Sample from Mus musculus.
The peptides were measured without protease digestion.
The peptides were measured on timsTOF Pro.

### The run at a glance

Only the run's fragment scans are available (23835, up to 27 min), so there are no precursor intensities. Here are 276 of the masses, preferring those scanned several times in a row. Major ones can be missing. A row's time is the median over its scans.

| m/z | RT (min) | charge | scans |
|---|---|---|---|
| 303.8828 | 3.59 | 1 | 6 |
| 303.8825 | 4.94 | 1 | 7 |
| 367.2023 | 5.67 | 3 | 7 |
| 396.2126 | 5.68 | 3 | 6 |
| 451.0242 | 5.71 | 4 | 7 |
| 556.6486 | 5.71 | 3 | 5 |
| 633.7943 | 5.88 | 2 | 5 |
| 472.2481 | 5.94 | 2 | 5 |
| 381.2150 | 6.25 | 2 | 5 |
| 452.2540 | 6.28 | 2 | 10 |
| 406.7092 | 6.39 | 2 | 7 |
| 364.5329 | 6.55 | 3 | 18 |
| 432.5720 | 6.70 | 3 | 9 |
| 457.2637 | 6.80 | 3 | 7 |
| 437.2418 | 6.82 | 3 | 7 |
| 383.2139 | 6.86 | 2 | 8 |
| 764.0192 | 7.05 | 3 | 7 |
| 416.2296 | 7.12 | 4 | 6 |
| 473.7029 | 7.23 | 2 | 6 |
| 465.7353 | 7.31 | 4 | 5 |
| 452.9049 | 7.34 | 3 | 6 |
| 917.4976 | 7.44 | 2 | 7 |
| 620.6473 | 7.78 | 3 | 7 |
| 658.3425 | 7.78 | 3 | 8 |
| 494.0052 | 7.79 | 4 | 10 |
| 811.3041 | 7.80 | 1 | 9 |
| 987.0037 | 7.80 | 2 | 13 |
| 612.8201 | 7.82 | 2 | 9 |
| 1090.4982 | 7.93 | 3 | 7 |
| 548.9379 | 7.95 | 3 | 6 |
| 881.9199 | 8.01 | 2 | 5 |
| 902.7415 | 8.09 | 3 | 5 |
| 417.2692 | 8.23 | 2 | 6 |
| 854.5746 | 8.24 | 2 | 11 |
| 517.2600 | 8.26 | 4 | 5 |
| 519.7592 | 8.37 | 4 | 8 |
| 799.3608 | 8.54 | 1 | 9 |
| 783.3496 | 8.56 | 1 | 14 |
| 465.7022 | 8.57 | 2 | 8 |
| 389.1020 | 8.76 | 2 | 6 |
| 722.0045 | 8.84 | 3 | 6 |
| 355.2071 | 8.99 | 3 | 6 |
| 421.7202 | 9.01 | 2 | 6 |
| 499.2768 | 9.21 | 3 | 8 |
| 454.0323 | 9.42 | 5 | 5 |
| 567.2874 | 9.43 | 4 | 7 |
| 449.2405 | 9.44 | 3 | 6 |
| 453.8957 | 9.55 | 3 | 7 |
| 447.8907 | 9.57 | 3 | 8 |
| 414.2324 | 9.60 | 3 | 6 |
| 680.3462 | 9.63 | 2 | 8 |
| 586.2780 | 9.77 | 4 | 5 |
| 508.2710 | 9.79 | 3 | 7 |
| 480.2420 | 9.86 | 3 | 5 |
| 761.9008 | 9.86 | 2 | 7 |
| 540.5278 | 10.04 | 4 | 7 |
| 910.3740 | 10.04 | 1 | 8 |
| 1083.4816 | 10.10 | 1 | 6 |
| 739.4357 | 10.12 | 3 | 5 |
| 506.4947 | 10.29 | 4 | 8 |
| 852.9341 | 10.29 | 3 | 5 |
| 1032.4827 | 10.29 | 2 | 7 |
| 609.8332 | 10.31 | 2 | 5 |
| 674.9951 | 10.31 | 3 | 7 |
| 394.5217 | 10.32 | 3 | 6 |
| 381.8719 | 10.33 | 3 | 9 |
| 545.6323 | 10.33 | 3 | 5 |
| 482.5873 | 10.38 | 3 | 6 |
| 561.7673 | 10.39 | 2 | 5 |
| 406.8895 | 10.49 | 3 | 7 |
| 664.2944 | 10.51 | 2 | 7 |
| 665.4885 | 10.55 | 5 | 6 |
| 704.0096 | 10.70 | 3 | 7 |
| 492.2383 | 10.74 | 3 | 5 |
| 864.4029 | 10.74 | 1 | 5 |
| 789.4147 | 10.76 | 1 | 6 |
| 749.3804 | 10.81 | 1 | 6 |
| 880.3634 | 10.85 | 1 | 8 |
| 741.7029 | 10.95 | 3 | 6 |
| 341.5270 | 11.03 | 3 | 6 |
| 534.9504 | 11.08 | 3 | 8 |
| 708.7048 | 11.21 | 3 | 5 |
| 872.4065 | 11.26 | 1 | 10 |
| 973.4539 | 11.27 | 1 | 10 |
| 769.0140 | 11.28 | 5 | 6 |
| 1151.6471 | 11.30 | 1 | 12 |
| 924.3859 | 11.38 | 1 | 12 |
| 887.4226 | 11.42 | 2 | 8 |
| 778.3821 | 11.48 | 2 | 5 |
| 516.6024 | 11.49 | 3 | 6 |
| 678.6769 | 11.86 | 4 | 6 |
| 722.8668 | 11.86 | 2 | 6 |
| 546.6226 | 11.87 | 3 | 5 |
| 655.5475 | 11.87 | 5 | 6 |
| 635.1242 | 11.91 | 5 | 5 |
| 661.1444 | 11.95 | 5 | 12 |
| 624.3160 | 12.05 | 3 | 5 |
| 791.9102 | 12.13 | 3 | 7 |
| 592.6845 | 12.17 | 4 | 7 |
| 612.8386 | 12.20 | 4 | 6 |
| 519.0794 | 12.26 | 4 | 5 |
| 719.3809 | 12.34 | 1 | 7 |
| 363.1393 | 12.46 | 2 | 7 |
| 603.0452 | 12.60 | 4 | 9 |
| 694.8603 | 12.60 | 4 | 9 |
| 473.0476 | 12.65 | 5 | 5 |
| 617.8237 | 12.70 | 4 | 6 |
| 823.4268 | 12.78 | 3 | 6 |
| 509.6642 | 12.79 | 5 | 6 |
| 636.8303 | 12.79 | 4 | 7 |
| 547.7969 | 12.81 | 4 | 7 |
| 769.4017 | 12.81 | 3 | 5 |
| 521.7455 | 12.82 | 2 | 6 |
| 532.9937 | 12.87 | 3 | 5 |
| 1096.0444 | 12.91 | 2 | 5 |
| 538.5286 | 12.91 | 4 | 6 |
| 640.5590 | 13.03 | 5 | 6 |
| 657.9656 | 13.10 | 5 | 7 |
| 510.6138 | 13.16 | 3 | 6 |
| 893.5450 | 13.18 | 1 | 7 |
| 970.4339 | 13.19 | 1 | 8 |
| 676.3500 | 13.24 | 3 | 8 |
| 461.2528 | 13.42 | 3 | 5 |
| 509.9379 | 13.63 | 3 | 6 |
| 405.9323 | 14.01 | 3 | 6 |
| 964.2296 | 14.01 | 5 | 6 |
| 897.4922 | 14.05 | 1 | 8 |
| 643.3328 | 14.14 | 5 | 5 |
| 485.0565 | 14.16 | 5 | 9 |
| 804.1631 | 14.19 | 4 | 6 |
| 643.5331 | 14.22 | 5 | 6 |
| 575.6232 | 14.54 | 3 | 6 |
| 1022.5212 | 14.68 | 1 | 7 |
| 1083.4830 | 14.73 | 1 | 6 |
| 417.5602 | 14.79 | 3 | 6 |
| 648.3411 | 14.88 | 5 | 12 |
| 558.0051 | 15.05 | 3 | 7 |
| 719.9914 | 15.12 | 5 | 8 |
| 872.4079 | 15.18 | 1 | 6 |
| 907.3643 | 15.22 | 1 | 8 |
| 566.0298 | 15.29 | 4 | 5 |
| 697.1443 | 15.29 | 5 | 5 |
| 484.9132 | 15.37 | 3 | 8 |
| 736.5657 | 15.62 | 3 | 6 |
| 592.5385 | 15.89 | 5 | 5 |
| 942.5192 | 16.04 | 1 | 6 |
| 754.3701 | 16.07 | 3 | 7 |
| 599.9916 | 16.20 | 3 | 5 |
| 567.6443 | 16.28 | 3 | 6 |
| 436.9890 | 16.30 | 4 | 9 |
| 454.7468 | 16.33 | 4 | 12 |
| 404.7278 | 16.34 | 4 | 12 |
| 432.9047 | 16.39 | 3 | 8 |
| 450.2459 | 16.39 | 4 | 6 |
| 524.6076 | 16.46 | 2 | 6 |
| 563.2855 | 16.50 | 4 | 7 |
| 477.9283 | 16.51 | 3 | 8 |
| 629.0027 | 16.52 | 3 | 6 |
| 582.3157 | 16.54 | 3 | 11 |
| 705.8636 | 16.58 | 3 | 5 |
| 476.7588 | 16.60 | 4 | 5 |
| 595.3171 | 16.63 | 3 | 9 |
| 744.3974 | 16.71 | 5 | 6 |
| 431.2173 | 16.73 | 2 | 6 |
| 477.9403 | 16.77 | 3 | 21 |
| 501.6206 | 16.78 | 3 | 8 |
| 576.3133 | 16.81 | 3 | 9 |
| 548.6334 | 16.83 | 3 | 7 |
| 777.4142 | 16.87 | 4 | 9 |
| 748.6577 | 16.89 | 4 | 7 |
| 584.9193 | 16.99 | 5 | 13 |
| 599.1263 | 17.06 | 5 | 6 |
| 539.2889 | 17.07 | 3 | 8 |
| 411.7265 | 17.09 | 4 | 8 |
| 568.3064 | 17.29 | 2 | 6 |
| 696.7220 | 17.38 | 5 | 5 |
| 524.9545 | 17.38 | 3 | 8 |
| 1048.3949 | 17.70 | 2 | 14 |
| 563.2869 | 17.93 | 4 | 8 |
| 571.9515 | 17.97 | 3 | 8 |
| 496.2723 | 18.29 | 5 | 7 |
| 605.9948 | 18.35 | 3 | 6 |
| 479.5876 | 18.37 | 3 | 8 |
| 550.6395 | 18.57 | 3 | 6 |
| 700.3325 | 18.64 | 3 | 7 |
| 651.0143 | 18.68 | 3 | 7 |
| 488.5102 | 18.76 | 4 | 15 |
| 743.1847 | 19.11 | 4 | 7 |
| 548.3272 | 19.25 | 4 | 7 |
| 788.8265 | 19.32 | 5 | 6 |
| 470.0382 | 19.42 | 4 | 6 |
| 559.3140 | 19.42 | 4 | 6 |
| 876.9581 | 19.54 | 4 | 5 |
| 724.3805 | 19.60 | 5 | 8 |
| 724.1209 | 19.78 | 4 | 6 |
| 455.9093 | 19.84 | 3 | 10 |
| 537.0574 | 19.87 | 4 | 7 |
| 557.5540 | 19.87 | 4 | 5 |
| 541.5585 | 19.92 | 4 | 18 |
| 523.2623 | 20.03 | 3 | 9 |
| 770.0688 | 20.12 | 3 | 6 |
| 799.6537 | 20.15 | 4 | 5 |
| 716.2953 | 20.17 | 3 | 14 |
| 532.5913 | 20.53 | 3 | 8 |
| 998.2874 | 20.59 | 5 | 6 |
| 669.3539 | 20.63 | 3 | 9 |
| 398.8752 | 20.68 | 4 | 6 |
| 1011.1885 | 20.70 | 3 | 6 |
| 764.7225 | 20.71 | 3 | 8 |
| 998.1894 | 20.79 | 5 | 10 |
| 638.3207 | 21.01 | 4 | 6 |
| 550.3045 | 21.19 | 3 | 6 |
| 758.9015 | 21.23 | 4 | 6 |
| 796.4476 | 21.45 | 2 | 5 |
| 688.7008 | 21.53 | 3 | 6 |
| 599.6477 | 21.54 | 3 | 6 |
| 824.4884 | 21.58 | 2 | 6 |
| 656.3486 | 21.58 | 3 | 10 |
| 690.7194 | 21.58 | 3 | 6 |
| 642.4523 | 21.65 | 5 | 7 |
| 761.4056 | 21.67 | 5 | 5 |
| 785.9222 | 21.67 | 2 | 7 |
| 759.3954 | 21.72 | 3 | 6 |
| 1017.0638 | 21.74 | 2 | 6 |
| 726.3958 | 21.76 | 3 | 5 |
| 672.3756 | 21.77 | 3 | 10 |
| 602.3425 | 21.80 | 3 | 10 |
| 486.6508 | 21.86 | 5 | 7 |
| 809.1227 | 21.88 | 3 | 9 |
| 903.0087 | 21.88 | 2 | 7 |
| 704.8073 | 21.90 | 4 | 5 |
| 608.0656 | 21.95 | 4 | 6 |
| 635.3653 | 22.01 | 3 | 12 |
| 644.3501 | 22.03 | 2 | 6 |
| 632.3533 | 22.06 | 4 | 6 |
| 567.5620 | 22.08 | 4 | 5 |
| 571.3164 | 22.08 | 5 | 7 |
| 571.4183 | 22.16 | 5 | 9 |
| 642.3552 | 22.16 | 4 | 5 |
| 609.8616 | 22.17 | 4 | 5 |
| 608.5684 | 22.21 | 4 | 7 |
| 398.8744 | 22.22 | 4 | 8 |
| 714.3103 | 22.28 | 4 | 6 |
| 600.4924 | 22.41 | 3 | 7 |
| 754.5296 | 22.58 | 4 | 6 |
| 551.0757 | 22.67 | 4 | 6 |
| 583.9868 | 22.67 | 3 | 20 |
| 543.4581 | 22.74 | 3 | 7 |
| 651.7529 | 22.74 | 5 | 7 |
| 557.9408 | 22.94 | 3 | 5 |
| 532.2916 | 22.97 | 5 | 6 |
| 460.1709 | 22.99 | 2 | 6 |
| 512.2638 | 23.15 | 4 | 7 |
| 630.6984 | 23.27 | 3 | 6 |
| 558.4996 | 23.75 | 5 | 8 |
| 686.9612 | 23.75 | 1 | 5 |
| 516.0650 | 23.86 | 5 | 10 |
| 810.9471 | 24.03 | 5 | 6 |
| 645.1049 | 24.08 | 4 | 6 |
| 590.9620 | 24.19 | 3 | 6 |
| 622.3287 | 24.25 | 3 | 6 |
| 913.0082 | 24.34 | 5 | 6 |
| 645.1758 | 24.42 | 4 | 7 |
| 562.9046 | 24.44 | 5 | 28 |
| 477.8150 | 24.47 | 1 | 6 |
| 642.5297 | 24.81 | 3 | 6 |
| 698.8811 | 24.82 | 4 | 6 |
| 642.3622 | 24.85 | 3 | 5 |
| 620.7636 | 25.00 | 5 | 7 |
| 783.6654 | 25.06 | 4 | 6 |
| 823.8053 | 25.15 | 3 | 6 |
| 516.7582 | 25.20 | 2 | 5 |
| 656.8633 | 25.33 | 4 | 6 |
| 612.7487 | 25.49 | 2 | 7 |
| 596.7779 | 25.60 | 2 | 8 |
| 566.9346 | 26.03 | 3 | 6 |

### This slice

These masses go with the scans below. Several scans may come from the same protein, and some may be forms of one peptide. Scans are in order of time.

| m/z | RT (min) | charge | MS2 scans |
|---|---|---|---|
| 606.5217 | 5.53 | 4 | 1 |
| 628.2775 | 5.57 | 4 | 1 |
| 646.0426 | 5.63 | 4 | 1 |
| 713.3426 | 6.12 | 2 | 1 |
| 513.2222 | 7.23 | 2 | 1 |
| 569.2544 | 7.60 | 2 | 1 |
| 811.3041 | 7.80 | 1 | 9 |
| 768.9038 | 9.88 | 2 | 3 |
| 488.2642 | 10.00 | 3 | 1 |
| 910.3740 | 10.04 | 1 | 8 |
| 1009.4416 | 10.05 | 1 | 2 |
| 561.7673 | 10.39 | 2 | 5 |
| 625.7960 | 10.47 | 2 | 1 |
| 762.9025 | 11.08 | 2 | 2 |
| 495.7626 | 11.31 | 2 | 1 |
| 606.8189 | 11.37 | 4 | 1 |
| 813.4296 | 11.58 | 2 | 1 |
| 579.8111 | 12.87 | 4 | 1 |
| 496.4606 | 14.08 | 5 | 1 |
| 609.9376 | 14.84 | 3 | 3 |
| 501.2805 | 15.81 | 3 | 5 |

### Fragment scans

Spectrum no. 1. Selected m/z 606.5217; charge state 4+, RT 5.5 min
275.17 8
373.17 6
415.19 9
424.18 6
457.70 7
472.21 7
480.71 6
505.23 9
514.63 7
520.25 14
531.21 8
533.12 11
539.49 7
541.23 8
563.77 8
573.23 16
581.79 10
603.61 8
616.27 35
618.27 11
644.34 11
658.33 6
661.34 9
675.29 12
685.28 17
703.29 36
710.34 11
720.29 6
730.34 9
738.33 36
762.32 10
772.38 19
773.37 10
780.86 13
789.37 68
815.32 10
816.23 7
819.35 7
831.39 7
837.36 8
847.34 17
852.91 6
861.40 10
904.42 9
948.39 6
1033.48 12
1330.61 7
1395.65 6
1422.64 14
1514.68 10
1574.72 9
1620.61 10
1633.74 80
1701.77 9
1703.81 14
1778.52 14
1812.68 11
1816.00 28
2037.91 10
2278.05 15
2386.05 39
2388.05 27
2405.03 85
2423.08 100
Assignment: EREGSGSSGTGEQKEDQKEEKQ, fairly confident, 90%
Protein: Stress-70 protein, mitochondrial (Hspa9, P38647)
Explained peaks: 275.17 -> y2 +KQ; 661.34 -> y5 +KEE; 1033.48 -> y8 +EDQ; 738.33 -> y12++; 1633.74 -> y14 +GT; 904.42 -> y16++ +SS; 415.19 -> b3 +ERE; 472.21 -> b4 +G; 616.27 -> b6 +SG; 703.29 -> b7 +S; 847.34 -> b9 +SG; 424.18 -> b9++; 948.39 -> b10 +T; 772.38 -> y6-NH3; 541.23 -> b5-H2O; 685.28 -> b7-H2O; 675.29 -> a7; 819.35 -> a9; 373.17 -> internal-KED

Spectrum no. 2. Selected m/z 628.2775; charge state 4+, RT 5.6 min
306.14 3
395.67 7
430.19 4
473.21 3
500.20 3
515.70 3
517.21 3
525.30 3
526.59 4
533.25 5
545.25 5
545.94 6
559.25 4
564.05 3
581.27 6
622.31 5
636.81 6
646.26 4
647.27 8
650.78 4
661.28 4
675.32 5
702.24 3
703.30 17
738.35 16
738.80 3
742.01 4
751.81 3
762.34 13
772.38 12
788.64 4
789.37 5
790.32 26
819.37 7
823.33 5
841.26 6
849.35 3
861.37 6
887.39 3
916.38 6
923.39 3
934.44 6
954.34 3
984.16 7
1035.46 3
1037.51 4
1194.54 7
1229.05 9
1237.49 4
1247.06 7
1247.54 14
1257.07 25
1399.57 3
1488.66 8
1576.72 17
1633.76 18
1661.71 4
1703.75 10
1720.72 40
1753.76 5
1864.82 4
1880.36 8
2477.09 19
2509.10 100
Compared with scan 1, the neutral mass is about 87.02 Da heavier. Shared peaks include that scan's y14. Shifted by that mass: scan 1's b6 to 703.30 (b7 here), b7 to 790.32 (b8 here).
Assignment: SEREGSGSSGTGEQKEDQKEEKQ, fairly confident, 90%
Protein: Stress-70 protein, mitochondrial (Hspa9, P38647)
Explained peaks: 533.25 -> y4; 738.35 -> y12++; 1576.72 -> y13 +T; 1633.76 -> y14 +G; 545.25 -> y14+++; 1864.82 -> y17 +GSS; 559.25 -> b5; 646.26 -> b6 +S; 703.30 -> b7 +G; 790.32 -> b8 +S; 395.67 -> b8++; 861.37 -> b17++; 772.38 -> y6-NH3; 887.39 -> y7-NH3; 636.81 -> y10-NH3++; 1703.75 -> y15-NH3; 916.38 -> b10-H2O; 762.34 -> a8

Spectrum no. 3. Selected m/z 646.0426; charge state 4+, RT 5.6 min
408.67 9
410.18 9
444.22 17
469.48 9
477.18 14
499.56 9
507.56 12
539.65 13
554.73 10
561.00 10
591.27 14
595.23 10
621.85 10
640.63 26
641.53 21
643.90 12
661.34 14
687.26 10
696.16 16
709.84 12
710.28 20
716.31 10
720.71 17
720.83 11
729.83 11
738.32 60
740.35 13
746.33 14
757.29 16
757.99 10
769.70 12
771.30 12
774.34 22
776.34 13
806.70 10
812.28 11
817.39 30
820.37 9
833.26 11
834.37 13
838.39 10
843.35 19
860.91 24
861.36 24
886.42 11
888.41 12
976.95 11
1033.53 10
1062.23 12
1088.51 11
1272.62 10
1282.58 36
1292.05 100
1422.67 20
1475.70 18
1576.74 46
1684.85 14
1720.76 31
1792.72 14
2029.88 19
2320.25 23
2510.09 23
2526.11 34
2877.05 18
Relative to scan 1, the neutral mass is about 158.08 Da heavier. The peaks in common include that scan's y5. Moved by the same mass: that scan's b6 to 774.34 (b8 here), b7 to 861.36 (b9 here).
Assignment: ASEREGSGSSGTGEQKEDQKEEKQ, fairly confident, 90%
Protein: Stress-70 protein, mitochondrial (Hspa9, P38647)
Explained peaks: 661.34 -> y5; 709.84 -> y11++; 1475.70 -> y12 +G; 1576.74 -> y13 +T; 817.39 -> y14++ +G; 860.91 -> y15++ +S; 2510.09 -> y23; 444.22 -> b4; 774.34 -> b8; 861.36 -> b9 +S; 886.42 -> y7-H2O; 1272.62 -> y10-NH3; 729.83 -> y12-NH3++; 843.35 -> b9-H2O

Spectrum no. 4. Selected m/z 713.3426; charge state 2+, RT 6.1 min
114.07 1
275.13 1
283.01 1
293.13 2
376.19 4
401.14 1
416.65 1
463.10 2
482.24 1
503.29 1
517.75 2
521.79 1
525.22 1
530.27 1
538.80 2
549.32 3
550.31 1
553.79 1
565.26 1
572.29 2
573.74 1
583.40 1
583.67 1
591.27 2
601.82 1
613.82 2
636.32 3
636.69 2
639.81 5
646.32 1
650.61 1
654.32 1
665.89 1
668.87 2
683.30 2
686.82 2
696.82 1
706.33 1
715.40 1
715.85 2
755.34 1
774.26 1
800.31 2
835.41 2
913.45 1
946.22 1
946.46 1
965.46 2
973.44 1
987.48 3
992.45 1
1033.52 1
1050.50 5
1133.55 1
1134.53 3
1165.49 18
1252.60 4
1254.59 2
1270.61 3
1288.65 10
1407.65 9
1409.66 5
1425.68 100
Assignment: FLDSQNGDKKHH, fairly confident, 90%
Protein: NADH dehydrogenase [ubiquinone] 1 beta subcomplex subunit 3 (Ndufb3, Q9CQZ6)
Explained peaks: 293.13 -> y2 +HH; 549.32 -> y4 +KK; 835.41 -> y7 +NGD; 482.24 -> y8++ +Q; 1050.50 -> y9 +S; 639.81 -> y11++ +LD; 376.19 -> b3 +FLD; 591.27 -> b5 +SQ; 1133.55 -> b10; 1270.61 -> b11 +H; 946.46 -> y8-NH3; 1252.60 -> b11-H2O; 1425.68 -> precursor

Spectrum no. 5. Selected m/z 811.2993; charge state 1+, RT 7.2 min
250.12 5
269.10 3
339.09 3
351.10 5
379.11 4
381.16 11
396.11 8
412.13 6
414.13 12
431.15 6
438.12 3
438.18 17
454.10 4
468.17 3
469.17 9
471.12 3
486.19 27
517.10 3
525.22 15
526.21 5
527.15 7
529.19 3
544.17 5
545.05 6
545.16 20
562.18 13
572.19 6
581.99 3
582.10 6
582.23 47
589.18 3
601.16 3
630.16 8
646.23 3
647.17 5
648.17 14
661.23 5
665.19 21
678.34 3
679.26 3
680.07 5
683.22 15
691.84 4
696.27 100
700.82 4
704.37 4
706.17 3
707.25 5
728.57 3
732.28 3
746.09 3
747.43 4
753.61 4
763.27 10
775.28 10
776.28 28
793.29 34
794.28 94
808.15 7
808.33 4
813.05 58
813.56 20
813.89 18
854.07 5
Assignment: DNGSGMCK, fairly confident, 95%
Protein: Actin, cytoplasmic 1 (Actb, P60710) (or a close relative)
Explained peaks: 381.16 -> y3 +MCK; 438.18 -> y4 +G; 525.22 -> y5 +S; 582.23 -> y6 +G; 696.27 -> y7 +N; 431.15 -> b5; 562.18 -> b6 +M; 665.19 -> b7 +C; 679.26 -> y7-NH3; 414.13 -> b5-NH3; 544.17 -> b6-H2O; 545.16 -> b6-NH3; 648.17 -> b7-NH3; 793.29 -> precursor-H2O; 794.28 -> precursor-NH3; 379.11 -> internal-SGMC

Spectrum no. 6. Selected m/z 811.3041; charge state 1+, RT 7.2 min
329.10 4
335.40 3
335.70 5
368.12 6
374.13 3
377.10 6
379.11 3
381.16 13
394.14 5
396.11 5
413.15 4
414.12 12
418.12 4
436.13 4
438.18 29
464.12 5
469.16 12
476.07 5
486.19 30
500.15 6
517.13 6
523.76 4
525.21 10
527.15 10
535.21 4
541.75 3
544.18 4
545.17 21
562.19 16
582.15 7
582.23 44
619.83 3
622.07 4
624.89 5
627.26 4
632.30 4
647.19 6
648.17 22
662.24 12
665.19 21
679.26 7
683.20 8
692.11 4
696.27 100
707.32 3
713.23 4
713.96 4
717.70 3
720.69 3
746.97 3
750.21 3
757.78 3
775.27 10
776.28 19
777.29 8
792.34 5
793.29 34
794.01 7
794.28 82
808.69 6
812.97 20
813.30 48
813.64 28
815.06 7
The same precursor as scan 5 and at about the same time. Shared peaks include scan 5's b6, b7, y3, y4, y5, y6 and y7.
Assignment: DNGSGMCK, fairly confident, 90%
Protein: Actin, cytoplasmic 1 (Actb, P60710) (or a close relative)
Explained peaks: 381.16 -> y3 +MCK; 438.18 -> y4 +G; 525.21 -> y5 +S; 582.23 -> y6 +G; 696.27 -> y7 +N; 374.13 -> b4; 562.19 -> b6 +GM; 665.19 -> b7 +C; 414.12 -> b5-NH3; 544.18 -> b6-H2O; 545.17 -> b6-NH3; 647.19 -> b7-H2O; 648.17 -> b7-NH3; 793.29 -> precursor-H2O; 794.28 -> precursor-NH3; 379.11 -> internal-SGMC

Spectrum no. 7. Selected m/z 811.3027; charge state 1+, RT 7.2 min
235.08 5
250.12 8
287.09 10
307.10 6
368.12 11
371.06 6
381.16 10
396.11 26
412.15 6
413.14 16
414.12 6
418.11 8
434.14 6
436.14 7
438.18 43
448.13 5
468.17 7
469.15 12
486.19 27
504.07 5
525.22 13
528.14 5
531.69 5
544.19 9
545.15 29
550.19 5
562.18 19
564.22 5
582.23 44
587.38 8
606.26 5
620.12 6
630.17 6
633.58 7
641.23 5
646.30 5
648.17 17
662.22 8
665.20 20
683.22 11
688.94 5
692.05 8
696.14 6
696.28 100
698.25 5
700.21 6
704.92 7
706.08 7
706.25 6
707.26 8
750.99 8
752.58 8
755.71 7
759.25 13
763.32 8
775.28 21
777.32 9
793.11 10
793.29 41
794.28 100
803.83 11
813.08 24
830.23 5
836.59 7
Same precursor as scan 6 and at about the same time. Shared peaks include scan 6's b6, b7, y3, y4, y5, y6 and y7.
Assignment: DNGSGMCK, confident, 98%
Protein: Actin, cytoplasmic 1 (Actb, P60710) (or a close relative)
Explained peaks: 250.12 -> y2 +CK; 381.16 -> y3 +M; 438.18 -> y4 +G; 525.22 -> y5 +S; 582.23 -> y6 +G; 696.28 -> y7 +N; 562.18 -> b6; 665.20 -> b7 +C; 564.22 -> y6-H2O; 413.14 -> b5-H2O; 414.12 -> b5-NH3; 544.19 -> b6-H2O; 648.17 -> b7-NH3; 793.29 -> precursor-H2O; 794.28 -> precursor-NH3

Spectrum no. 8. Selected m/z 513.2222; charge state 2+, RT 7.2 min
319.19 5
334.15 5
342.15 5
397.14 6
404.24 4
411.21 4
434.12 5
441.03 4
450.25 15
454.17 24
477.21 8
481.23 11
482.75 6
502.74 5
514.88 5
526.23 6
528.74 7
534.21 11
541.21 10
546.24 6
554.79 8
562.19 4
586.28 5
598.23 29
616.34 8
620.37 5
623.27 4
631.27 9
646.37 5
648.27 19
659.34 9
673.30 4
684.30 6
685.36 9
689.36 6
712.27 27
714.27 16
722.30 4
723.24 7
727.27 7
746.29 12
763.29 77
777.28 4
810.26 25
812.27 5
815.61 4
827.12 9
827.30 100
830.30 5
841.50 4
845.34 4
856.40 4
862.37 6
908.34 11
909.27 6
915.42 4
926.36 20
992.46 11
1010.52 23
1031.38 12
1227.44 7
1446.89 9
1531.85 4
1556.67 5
Assignment: VVDNGSGM[Oxidation]CK, confident, 99%
Protein: Actin, cytoplasmic 1 (Actb, P60710) (or a close relative)
Explained peaks: 454.17 -> y4; 541.21 -> y5 +S; 598.23 -> y6 +G; 712.27 -> y7 +N; 827.30 -> y8 +D; 926.36 -> y9 +V; 477.21 -> y5-CH4SO; 810.26 -> y8-NH3; 908.34 -> y9-H2O

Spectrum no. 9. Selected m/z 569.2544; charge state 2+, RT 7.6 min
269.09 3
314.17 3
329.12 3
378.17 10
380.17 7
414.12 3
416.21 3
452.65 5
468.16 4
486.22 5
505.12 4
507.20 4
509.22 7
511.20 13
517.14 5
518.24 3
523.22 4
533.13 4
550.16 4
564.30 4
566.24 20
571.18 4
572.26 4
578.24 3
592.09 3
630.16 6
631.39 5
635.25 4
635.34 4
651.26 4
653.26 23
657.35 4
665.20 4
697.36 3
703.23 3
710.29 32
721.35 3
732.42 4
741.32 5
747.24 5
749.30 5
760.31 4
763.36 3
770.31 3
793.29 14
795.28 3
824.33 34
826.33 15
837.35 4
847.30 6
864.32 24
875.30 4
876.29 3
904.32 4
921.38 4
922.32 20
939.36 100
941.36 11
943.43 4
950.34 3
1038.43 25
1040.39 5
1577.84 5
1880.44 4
Compared with scan 8, the neutral mass is about 112.06 Da heavier. Moved by the same mass: that scan's y4 to 566.24 (y6 here), y6 to 710.29 (y8 here), y7 to 824.33 (y9 here), y8 to 939.36 (y10 here), y9 to 1038.43 (y11 here).
Assignment: VVDNGSGMCKAG, confident, 99%
Protein: Actin, cytoplasmic 1 (Actb, P60710) (or a close relative)
Explained peaks: 378.17 -> y4; 509.22 -> y5 +M; 566.24 -> y6 +G; 710.29 -> y8 +GS; 824.33 -> y9 +N; 939.36 -> y10 +D; 1038.43 -> y11 +V; 314.17 -> b3 +VVD; 572.26 -> b6 +NGS; 760.31 -> b8 +GM; 922.32 -> y10-NH3; 511.20 -> y11-NH3++; 523.22 -> b11-NH3++

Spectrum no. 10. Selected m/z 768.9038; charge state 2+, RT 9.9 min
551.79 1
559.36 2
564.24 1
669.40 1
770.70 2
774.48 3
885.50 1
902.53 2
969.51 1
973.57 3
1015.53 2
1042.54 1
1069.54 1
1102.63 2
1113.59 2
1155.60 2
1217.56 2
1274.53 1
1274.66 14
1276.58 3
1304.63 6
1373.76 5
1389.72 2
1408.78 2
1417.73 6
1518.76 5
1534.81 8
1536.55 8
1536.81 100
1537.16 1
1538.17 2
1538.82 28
Assignment: YVGDEAQSKRGILT, confident, 99%
Protein: Actin, cytoplasmic 1 (Actb, P60710) (or a close relative)
Explained peaks: 559.36 -> y5; 774.48 -> y7 +SK; 902.53 -> y8 +Q; 973.57 -> y9 +A; 1102.63 -> y10 +E; 1274.66 -> y12 +GD; 1373.76 -> y13 +V; 564.24 -> b5; 1417.73 -> b13; 885.50 -> y8-NH3; 1536.81 -> precursor

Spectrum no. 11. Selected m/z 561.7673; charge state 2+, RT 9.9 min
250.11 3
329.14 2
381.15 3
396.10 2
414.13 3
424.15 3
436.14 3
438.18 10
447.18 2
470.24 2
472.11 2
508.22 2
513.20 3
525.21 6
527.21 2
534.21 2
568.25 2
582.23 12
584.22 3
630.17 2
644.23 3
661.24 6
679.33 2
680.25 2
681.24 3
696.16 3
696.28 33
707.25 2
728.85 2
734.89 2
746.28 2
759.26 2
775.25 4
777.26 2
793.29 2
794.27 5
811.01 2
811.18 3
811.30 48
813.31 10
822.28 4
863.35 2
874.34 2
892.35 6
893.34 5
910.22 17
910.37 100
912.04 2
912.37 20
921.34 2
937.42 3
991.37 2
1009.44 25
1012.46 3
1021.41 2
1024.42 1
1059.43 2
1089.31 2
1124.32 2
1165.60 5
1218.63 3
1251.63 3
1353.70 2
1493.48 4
Relative to scan 6, this peptide measures about 311.22 Da heavier. The peaks in common include that scan's y4, y5, y6 and y7.
Assignment: LVVDNGSGMCK, confident, 99%
Protein: Actin, cytoplasmic 1 (Actb, P60710) (or a close relative)
Explained peaks: 438.18 -> y4; 525.21 -> y5 +S; 582.23 -> y6 +G; 696.28 -> y7 +N; 811.30 -> y8 +D; 910.37 -> y9 +V; 1009.44 -> y10 +V; 793.29 -> y8-H2O; 794.27 -> y8-NH3; 892.35 -> y9-H2O; 893.34 -> y9-NH3; 447.18 -> y9-NH3++

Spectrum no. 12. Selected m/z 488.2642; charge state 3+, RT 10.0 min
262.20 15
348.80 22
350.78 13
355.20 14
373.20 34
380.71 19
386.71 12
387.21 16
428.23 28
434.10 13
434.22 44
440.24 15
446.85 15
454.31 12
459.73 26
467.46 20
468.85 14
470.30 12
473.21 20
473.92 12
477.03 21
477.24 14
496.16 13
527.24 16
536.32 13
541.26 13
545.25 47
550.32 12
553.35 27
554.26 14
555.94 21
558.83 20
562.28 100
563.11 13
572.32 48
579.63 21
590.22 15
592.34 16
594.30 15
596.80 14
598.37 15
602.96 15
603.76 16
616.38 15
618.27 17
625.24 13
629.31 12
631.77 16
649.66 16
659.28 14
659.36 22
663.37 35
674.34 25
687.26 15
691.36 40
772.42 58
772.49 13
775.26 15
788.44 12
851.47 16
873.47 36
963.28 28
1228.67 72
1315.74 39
Assignment: FSNKITPIQSKEA, confident, 99%
Protein: Adenylate kinase 4, mitochondrial (Ak4, Q9WUR9)
Explained peaks: 434.22 -> y4; 562.28 -> y5 +Q; 772.42 -> y7 +PI; 386.71 -> y7++; 873.47 -> y8 +T; 1228.67 -> y11 +NKI; 1315.74 -> y12 +S; 477.24 -> b4; 788.44 -> b7 +ITP; 545.25 -> y5-NH3; 428.23 -> y8-H2O++; 572.32 -> b5-H2O

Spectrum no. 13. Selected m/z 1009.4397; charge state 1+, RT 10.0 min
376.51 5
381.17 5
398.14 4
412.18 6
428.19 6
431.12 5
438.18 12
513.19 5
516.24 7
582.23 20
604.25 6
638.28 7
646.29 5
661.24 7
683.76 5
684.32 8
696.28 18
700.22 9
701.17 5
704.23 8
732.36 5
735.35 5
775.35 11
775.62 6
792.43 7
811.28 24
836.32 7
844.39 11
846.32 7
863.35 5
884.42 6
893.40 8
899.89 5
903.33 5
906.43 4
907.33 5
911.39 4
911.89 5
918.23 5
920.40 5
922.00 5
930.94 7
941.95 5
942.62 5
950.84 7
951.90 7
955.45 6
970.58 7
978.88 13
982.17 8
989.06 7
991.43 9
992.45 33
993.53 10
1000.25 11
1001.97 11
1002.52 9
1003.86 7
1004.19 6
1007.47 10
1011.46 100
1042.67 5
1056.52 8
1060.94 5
Against scan 8, this peptide measures about 16.00 Da lighter. Shifted by that mass: that scan's y4 to 438.18, y6 to 582.23, y7 to 696.28.
Assignment: VVDNGSGMCK, fairly confident, 90%
Protein: Actin, cytoplasmic 1 (Actb, P60710) (or a close relative)
Explained peaks: 381.17 -> y3 +MCK; 438.18 -> y4 +G; 582.23 -> y6 +GS; 696.28 -> y7 +N; 863.35 -> b9; 846.32 -> b9-NH3; 991.43 -> precursor-H2O

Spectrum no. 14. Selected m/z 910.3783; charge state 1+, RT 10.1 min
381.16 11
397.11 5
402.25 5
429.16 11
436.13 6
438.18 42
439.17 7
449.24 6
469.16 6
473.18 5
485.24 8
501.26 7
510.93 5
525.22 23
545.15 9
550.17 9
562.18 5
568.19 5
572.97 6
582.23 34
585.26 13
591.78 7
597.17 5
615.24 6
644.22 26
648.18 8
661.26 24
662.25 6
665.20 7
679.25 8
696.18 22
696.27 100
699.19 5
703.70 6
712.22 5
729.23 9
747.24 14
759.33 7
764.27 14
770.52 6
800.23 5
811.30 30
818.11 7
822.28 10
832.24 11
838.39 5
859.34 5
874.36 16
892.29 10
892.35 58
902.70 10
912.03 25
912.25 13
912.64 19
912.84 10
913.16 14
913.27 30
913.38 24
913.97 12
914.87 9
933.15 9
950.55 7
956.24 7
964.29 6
Compared with scan 13, the neutral mass is about 99.06 Da lighter. Shared peaks include scan 13's y3, y4, y6 and y7. Moved by the same mass: that scan's b9 to 764.27 (b8 here).
Assignment: VDNGSGMCK, confident, 98%
Protein: Actin, cytoplasmic 1 (Actb, P60710) (or a close relative)
Explained peaks: 381.16 -> y3 +MCK; 438.18 -> y4 +G; 525.22 -> y5 +S; 582.23 -> y6 +G; 696.27 -> y7 +N; 811.30 -> y8 +D; 661.26 -> b7; 764.27 -> b8 +C; 679.25 -> y7-NH3; 644.22 -> b7-NH3; 747.24 -> b8-NH3; 892.35 -> precursor-H2O

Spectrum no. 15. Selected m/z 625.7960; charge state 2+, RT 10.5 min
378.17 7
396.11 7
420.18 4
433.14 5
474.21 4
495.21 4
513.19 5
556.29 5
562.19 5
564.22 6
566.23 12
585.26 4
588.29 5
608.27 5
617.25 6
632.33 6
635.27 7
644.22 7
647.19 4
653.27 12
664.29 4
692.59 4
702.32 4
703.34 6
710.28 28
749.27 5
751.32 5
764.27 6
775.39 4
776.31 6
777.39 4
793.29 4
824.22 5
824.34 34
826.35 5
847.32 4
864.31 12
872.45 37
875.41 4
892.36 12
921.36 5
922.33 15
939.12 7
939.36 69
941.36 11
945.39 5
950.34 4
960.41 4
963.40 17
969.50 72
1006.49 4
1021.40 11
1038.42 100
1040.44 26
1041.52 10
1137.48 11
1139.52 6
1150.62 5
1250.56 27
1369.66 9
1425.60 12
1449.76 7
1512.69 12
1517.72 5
Compared with scan 9, the neutral mass is about 113.08 Da heavier. The peaks in common include that scan's y6, y8, y9, y10 and y11.
Assignment: LVVDNGSGMCKAG, confident, 99%
Protein: Actin, cytoplasmic 1 (Actb, P60710) (or a close relative)
Explained peaks: 566.23 -> y6; 653.27 -> y7 +S; 710.28 -> y8 +G; 824.34 -> y9 +N; 939.36 -> y10 +D; 1038.42 -> y11 +V; 1137.48 -> y12 +V; 588.29 -> b12++; 635.27 -> y7-H2O; 921.36 -> y10-H2O; 922.33 -> y10-NH3; 1021.40 -> y11-NH3

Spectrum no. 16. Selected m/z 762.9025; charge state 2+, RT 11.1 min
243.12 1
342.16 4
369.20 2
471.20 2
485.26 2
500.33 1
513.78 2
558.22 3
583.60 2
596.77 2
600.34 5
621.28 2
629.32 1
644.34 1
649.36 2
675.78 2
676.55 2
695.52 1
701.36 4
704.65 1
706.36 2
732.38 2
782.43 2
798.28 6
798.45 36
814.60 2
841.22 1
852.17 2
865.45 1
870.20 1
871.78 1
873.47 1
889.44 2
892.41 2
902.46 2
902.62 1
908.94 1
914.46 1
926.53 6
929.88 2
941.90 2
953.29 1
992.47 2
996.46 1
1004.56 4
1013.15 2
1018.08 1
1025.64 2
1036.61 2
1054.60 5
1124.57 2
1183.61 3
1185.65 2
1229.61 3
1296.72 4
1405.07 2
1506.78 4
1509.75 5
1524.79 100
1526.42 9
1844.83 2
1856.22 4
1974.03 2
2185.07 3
Assignment: [Acetyl]-GEIEQKPTPASRLG, fairly confident, 90%
Protein: FERM, ARHGEF and pleckstrin domain-containing protein 1 (Farp1, F8VPU2)
Explained peaks: 600.34 -> y6; 798.45 -> y8 +PT; 926.53 -> y9 +K; 1054.60 -> y10 +Q; 1296.72 -> y12 +IE; 342.16 -> b3 +[Acetyl]-GEI; 1524.79 -> precursor

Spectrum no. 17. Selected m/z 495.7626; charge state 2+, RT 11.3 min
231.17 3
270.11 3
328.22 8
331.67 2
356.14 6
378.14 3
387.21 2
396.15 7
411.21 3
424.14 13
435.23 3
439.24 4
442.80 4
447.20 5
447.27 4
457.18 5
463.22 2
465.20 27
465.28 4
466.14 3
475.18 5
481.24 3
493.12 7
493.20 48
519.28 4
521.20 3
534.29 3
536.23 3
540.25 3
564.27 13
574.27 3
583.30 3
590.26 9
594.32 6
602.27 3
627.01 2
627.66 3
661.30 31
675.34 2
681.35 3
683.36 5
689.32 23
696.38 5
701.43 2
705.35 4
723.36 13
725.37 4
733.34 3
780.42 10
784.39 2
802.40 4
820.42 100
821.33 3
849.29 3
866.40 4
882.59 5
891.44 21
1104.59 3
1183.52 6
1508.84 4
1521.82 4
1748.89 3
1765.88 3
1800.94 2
Assignment: VAPEEHPVL, confident, 99%
Protein: Actin, cytoplasmic 1 (Actb, P60710) (or a close relative)
Explained peaks: 231.17 -> y2 +VL; 328.22 -> y3 +P; 465.28 -> y4 +H; 594.32 -> y5 +E; 723.36 -> y6 +E; 820.42 -> y7 +P; 891.44 -> y8 +A; 447.27 -> y4-H2O; 705.35 -> y6-H2O; 802.40 -> y7-H2O; 356.14 -> internal-PEE; 378.14 -> internal-EEH-H2O; 396.15 -> internal-EEH; 493.20 -> internal-PEEH; 689.32 -> internal-PEEHPV

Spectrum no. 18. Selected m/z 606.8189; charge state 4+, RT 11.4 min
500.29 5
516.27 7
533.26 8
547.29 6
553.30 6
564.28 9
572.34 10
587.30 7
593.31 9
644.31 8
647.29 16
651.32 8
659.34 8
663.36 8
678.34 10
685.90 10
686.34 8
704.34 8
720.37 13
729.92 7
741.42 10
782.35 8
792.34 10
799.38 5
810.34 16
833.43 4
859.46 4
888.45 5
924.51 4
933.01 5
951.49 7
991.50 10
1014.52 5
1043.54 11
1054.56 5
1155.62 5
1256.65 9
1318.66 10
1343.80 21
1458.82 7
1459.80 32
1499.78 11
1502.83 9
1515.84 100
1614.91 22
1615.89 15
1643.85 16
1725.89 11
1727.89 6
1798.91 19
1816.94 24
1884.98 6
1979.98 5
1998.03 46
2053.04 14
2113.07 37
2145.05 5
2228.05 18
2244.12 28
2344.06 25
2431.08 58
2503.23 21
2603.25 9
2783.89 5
Assignment: MGQKDSYVGDEAQSKRGILTLK, fairly confident, 90%
Protein: Actin, cytoplasmic 1 (Actb, P60710) (or a close relative)
Explained peaks: 1343.80 -> y12; 1458.82 -> y13 +D; 729.92 -> y13++; 1515.84 -> y14 +G; 1614.91 -> y15 +V; 933.01 -> y17++ +SY; 1054.56 -> y19++ +KD; 647.29 -> b6; 810.34 -> b7 +Y; 792.34 -> b7-H2O; 782.35 -> a7

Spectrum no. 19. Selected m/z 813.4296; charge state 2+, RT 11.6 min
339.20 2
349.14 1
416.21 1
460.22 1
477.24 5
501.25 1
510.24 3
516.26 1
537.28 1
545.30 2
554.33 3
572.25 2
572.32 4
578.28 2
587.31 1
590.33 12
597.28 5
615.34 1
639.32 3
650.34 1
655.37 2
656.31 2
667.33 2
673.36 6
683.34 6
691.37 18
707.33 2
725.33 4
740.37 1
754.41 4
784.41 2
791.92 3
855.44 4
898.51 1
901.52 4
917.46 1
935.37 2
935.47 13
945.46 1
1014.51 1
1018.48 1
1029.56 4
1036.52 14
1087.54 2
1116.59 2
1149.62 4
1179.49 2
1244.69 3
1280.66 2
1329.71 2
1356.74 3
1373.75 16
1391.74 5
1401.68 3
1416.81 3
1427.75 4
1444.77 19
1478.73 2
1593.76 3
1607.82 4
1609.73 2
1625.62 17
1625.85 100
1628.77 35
Compared with scan 12, this peptide measures about 163.07 Da heavier. Shared peaks include that scan's b4. Shifted by that mass: scan 12's y4 to 597.28 (y5 here), y5 to 725.33 (y6 here), y7 to 935.47 (y8 here), y8 to 1036.52 (y9 here), y11 to 1391.74 (y12 here).
Assignment: FSNKITPIQSKEAY, confident, 99%
Protein: Adenylate kinase 4, mitochondrial (Ak4, Q9WUR9)
Explained peaks: 597.28 -> y5; 725.33 -> y6 +Q; 935.47 -> y8 +PI; 1036.52 -> y9 +T; 1149.62 -> y10 +I; 1391.74 -> y12 +NK; 349.14 -> b3 +FSN; 477.24 -> b4 +K; 590.33 -> b5 +I; 691.37 -> b6 +T; 901.52 -> b8 +PI; 1029.56 -> b9 +Q; 1116.59 -> b10 +S; 1244.69 -> b11 +K; 1373.75 -> b12 +E; 1444.77 -> b13 +A; 707.33 -> y6-H2O; 917.46 -> y8-H2O; 460.22 -> b4-NH3; 572.32 -> b5-H2O; 673.36 -> b6-H2O; 1427.75 -> b13-NH3; 1625.85 -> precursor; 339.20 -> internal-PIQ; 416.21 -> internal-SKEA; 554.33 -> internal-PIQSK

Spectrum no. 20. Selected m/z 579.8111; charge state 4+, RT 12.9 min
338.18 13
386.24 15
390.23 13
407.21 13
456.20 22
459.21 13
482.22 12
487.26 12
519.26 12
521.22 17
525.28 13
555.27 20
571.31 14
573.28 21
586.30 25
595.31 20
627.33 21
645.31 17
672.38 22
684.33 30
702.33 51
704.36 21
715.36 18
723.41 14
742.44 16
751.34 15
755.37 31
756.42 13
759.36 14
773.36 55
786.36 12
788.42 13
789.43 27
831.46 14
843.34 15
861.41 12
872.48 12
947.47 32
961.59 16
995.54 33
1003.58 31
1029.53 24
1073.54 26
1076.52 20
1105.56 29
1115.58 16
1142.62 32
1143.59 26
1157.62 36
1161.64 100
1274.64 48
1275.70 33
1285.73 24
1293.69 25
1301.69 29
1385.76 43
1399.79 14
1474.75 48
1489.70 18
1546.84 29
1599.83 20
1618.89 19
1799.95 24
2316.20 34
Assignment: none found

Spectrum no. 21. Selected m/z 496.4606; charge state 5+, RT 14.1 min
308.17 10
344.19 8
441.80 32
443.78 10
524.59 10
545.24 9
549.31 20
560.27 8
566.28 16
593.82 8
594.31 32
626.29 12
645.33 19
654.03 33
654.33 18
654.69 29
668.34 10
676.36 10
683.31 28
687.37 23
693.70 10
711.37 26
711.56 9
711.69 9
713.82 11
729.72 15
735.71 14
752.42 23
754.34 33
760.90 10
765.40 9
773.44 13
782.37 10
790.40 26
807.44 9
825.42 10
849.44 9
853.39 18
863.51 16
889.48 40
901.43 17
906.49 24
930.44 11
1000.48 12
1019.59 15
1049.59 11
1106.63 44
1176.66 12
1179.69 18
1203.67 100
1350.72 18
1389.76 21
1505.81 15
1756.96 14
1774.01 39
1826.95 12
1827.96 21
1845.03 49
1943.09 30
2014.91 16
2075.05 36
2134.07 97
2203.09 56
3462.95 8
Assignment: AGFAGDDAPRAVFPSIVGRPRHQG, confident, 99%
Protein: Actin, cytoplasmic 1 (Actb, P60710) (or a close relative)
Explained peaks: 594.31 -> y5; 807.44 -> y7 +GR; 906.49 -> y8 +V; 1019.59 -> y9 +I; 1106.63 -> y10 +S; 1203.67 -> y11 +P; 1350.72 -> y12 +F; 1774.01 -> y16; 1845.03 -> y17 +A; 654.03 -> y18+++ +D; 2075.05 -> y19 +D; 711.37 -> y20+++ +G; 790.40 -> y7-NH3; 889.48 -> y8-NH3; 593.82 -> y11-NH3++; 752.42 -> y14-NH3++; 1756.96 -> y16-NH3

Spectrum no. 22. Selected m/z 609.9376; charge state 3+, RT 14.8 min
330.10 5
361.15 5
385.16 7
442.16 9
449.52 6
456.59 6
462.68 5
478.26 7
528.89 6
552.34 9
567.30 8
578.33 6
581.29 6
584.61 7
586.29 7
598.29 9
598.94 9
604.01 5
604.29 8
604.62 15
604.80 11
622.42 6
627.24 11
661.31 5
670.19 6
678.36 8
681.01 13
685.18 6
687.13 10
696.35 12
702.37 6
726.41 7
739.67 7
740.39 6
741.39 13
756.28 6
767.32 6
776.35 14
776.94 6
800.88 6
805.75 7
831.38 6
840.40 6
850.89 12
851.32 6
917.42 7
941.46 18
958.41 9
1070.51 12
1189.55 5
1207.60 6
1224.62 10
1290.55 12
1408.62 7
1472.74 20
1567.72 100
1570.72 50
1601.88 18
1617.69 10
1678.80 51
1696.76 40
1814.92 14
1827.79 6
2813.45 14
Assignment: MESCGIHETTFNSIMK, fairly confident, 90%
Protein: Actin, cytoplasmic 1 (Actb, P60710) (or a close relative)
Explained peaks: 478.26 -> y4; 941.46 -> y8; 1070.51 -> y9 +E; 1207.60 -> y10 +H; 604.29 -> y10++; 1567.72 -> y14; 1696.76 -> y15 +E; 1189.55 -> y10-H2O; 330.10 -> b3-H2O; 767.32 -> b14-NH3++; 1827.79 -> precursor; 361.15 -> internal-SCGI

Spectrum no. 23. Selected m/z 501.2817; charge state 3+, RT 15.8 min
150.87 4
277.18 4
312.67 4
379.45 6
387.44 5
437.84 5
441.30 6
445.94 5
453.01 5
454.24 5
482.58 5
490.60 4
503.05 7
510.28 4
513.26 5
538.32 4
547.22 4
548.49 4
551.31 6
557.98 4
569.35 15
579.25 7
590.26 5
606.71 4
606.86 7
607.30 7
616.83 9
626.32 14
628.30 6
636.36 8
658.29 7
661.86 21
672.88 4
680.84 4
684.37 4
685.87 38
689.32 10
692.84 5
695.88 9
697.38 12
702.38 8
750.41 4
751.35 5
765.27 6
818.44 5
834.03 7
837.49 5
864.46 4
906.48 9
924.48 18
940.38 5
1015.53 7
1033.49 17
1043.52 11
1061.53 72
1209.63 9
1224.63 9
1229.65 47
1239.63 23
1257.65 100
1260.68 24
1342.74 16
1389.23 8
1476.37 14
Assignment: ELRVAPEEHPVLL, fairly confident, 90%
Protein: Actin, cytoplasmic 1 (Actb, P60710) (or a close relative)
Explained peaks: 441.30 -> y4; 569.35 -> b5; 924.48 -> b8 +PEE; 1061.53 -> b9 +H; 1257.65 -> b11 +PV; 685.87 -> b12++ +L; 818.44 -> y7-H2O; 906.48 -> b8-H2O; 1043.52 -> b9-H2O; 1239.63 -> b11-H2O; 1229.65 -> a11

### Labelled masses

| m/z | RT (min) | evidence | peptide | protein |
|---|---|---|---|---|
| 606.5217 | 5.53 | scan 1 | EREGSGSSGTGEQKEDQKEEKQ | Hspa9 |
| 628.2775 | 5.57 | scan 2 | SEREGSGSSGTGEQKEDQKEEKQ | Hspa9 |
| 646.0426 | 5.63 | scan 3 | ASEREGSGSSGTGEQKEDQKEEKQ | Hspa9 |
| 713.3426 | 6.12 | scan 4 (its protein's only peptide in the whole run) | FLDSQNGDKKHH | Ndufb3 (rests on one peptide) |
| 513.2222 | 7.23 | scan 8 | VVDNGSGM[Oxidation]CK | Actb (or a close relative) |
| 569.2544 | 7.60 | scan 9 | VVDNGSGMCKAG | Actb (or a close relative) |
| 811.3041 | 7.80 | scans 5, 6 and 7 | DNGSGMCK | Actb (or a close relative) |
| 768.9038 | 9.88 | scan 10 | YVGDEAQSKRGILT | Actb (or a close relative) |
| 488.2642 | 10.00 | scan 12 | FSNKITPIQSKEA | Ak4 |
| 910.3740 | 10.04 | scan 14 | VDNGSGMCK | Actb (or a close relative) |
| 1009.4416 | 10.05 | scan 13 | VVDNGSGMCK | Actb (or a close relative) |
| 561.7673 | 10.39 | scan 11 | LVVDNGSGMCK | Actb (or a close relative) |
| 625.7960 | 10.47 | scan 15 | LVVDNGSGMCKAG | Actb (or a close relative) |
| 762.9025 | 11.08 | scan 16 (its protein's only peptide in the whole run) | [Acetyl]-GEIEQKPTPASRLG | Farp1 (rests on one peptide) |
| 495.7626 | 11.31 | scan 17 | VAPEEHPVL | Actb (or a close relative) |
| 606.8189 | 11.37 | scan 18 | MGQKDSYVGDEAQSKRGILTLK | Actb (or a close relative) |
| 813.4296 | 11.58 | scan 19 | FSNKITPIQSKEAY | Ak4 |
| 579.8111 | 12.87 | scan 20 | unknown | - |
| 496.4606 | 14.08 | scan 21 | AGFAGDDAPRAVFPSIVGRPRHQG | Actb (or a close relative) |
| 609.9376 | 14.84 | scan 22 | MESCGIHETTFNSIMK | Actb (or a close relative) |
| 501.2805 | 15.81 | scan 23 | ELRVAPEEHPVLL | Actb (or a close relative) |

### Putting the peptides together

- Scans 1, 2 and 3: 3 peptides of Stress-70 protein, mitochondrial (Hspa9, P38647). These scans cover residues 656-679 of its 679 residues.
- Scans 5, 6, 7, 8, 9, 10, 11, 13, 14, 15, 17, 18, 21, 22 and 23: 12 peptides of Actin, cytoplasmic 1 (Actb, P60710). These scans cover residues 8-42, 47-68, 93-105 and 269-284 of its 375 residues. Each could also come from a close relative.
- Scans 12 and 19: 2 peptides of Adenylate kinase 4, mitochondrial (Ak4, Q9WUR9). These scans cover residues 210-223 of its 223 residues.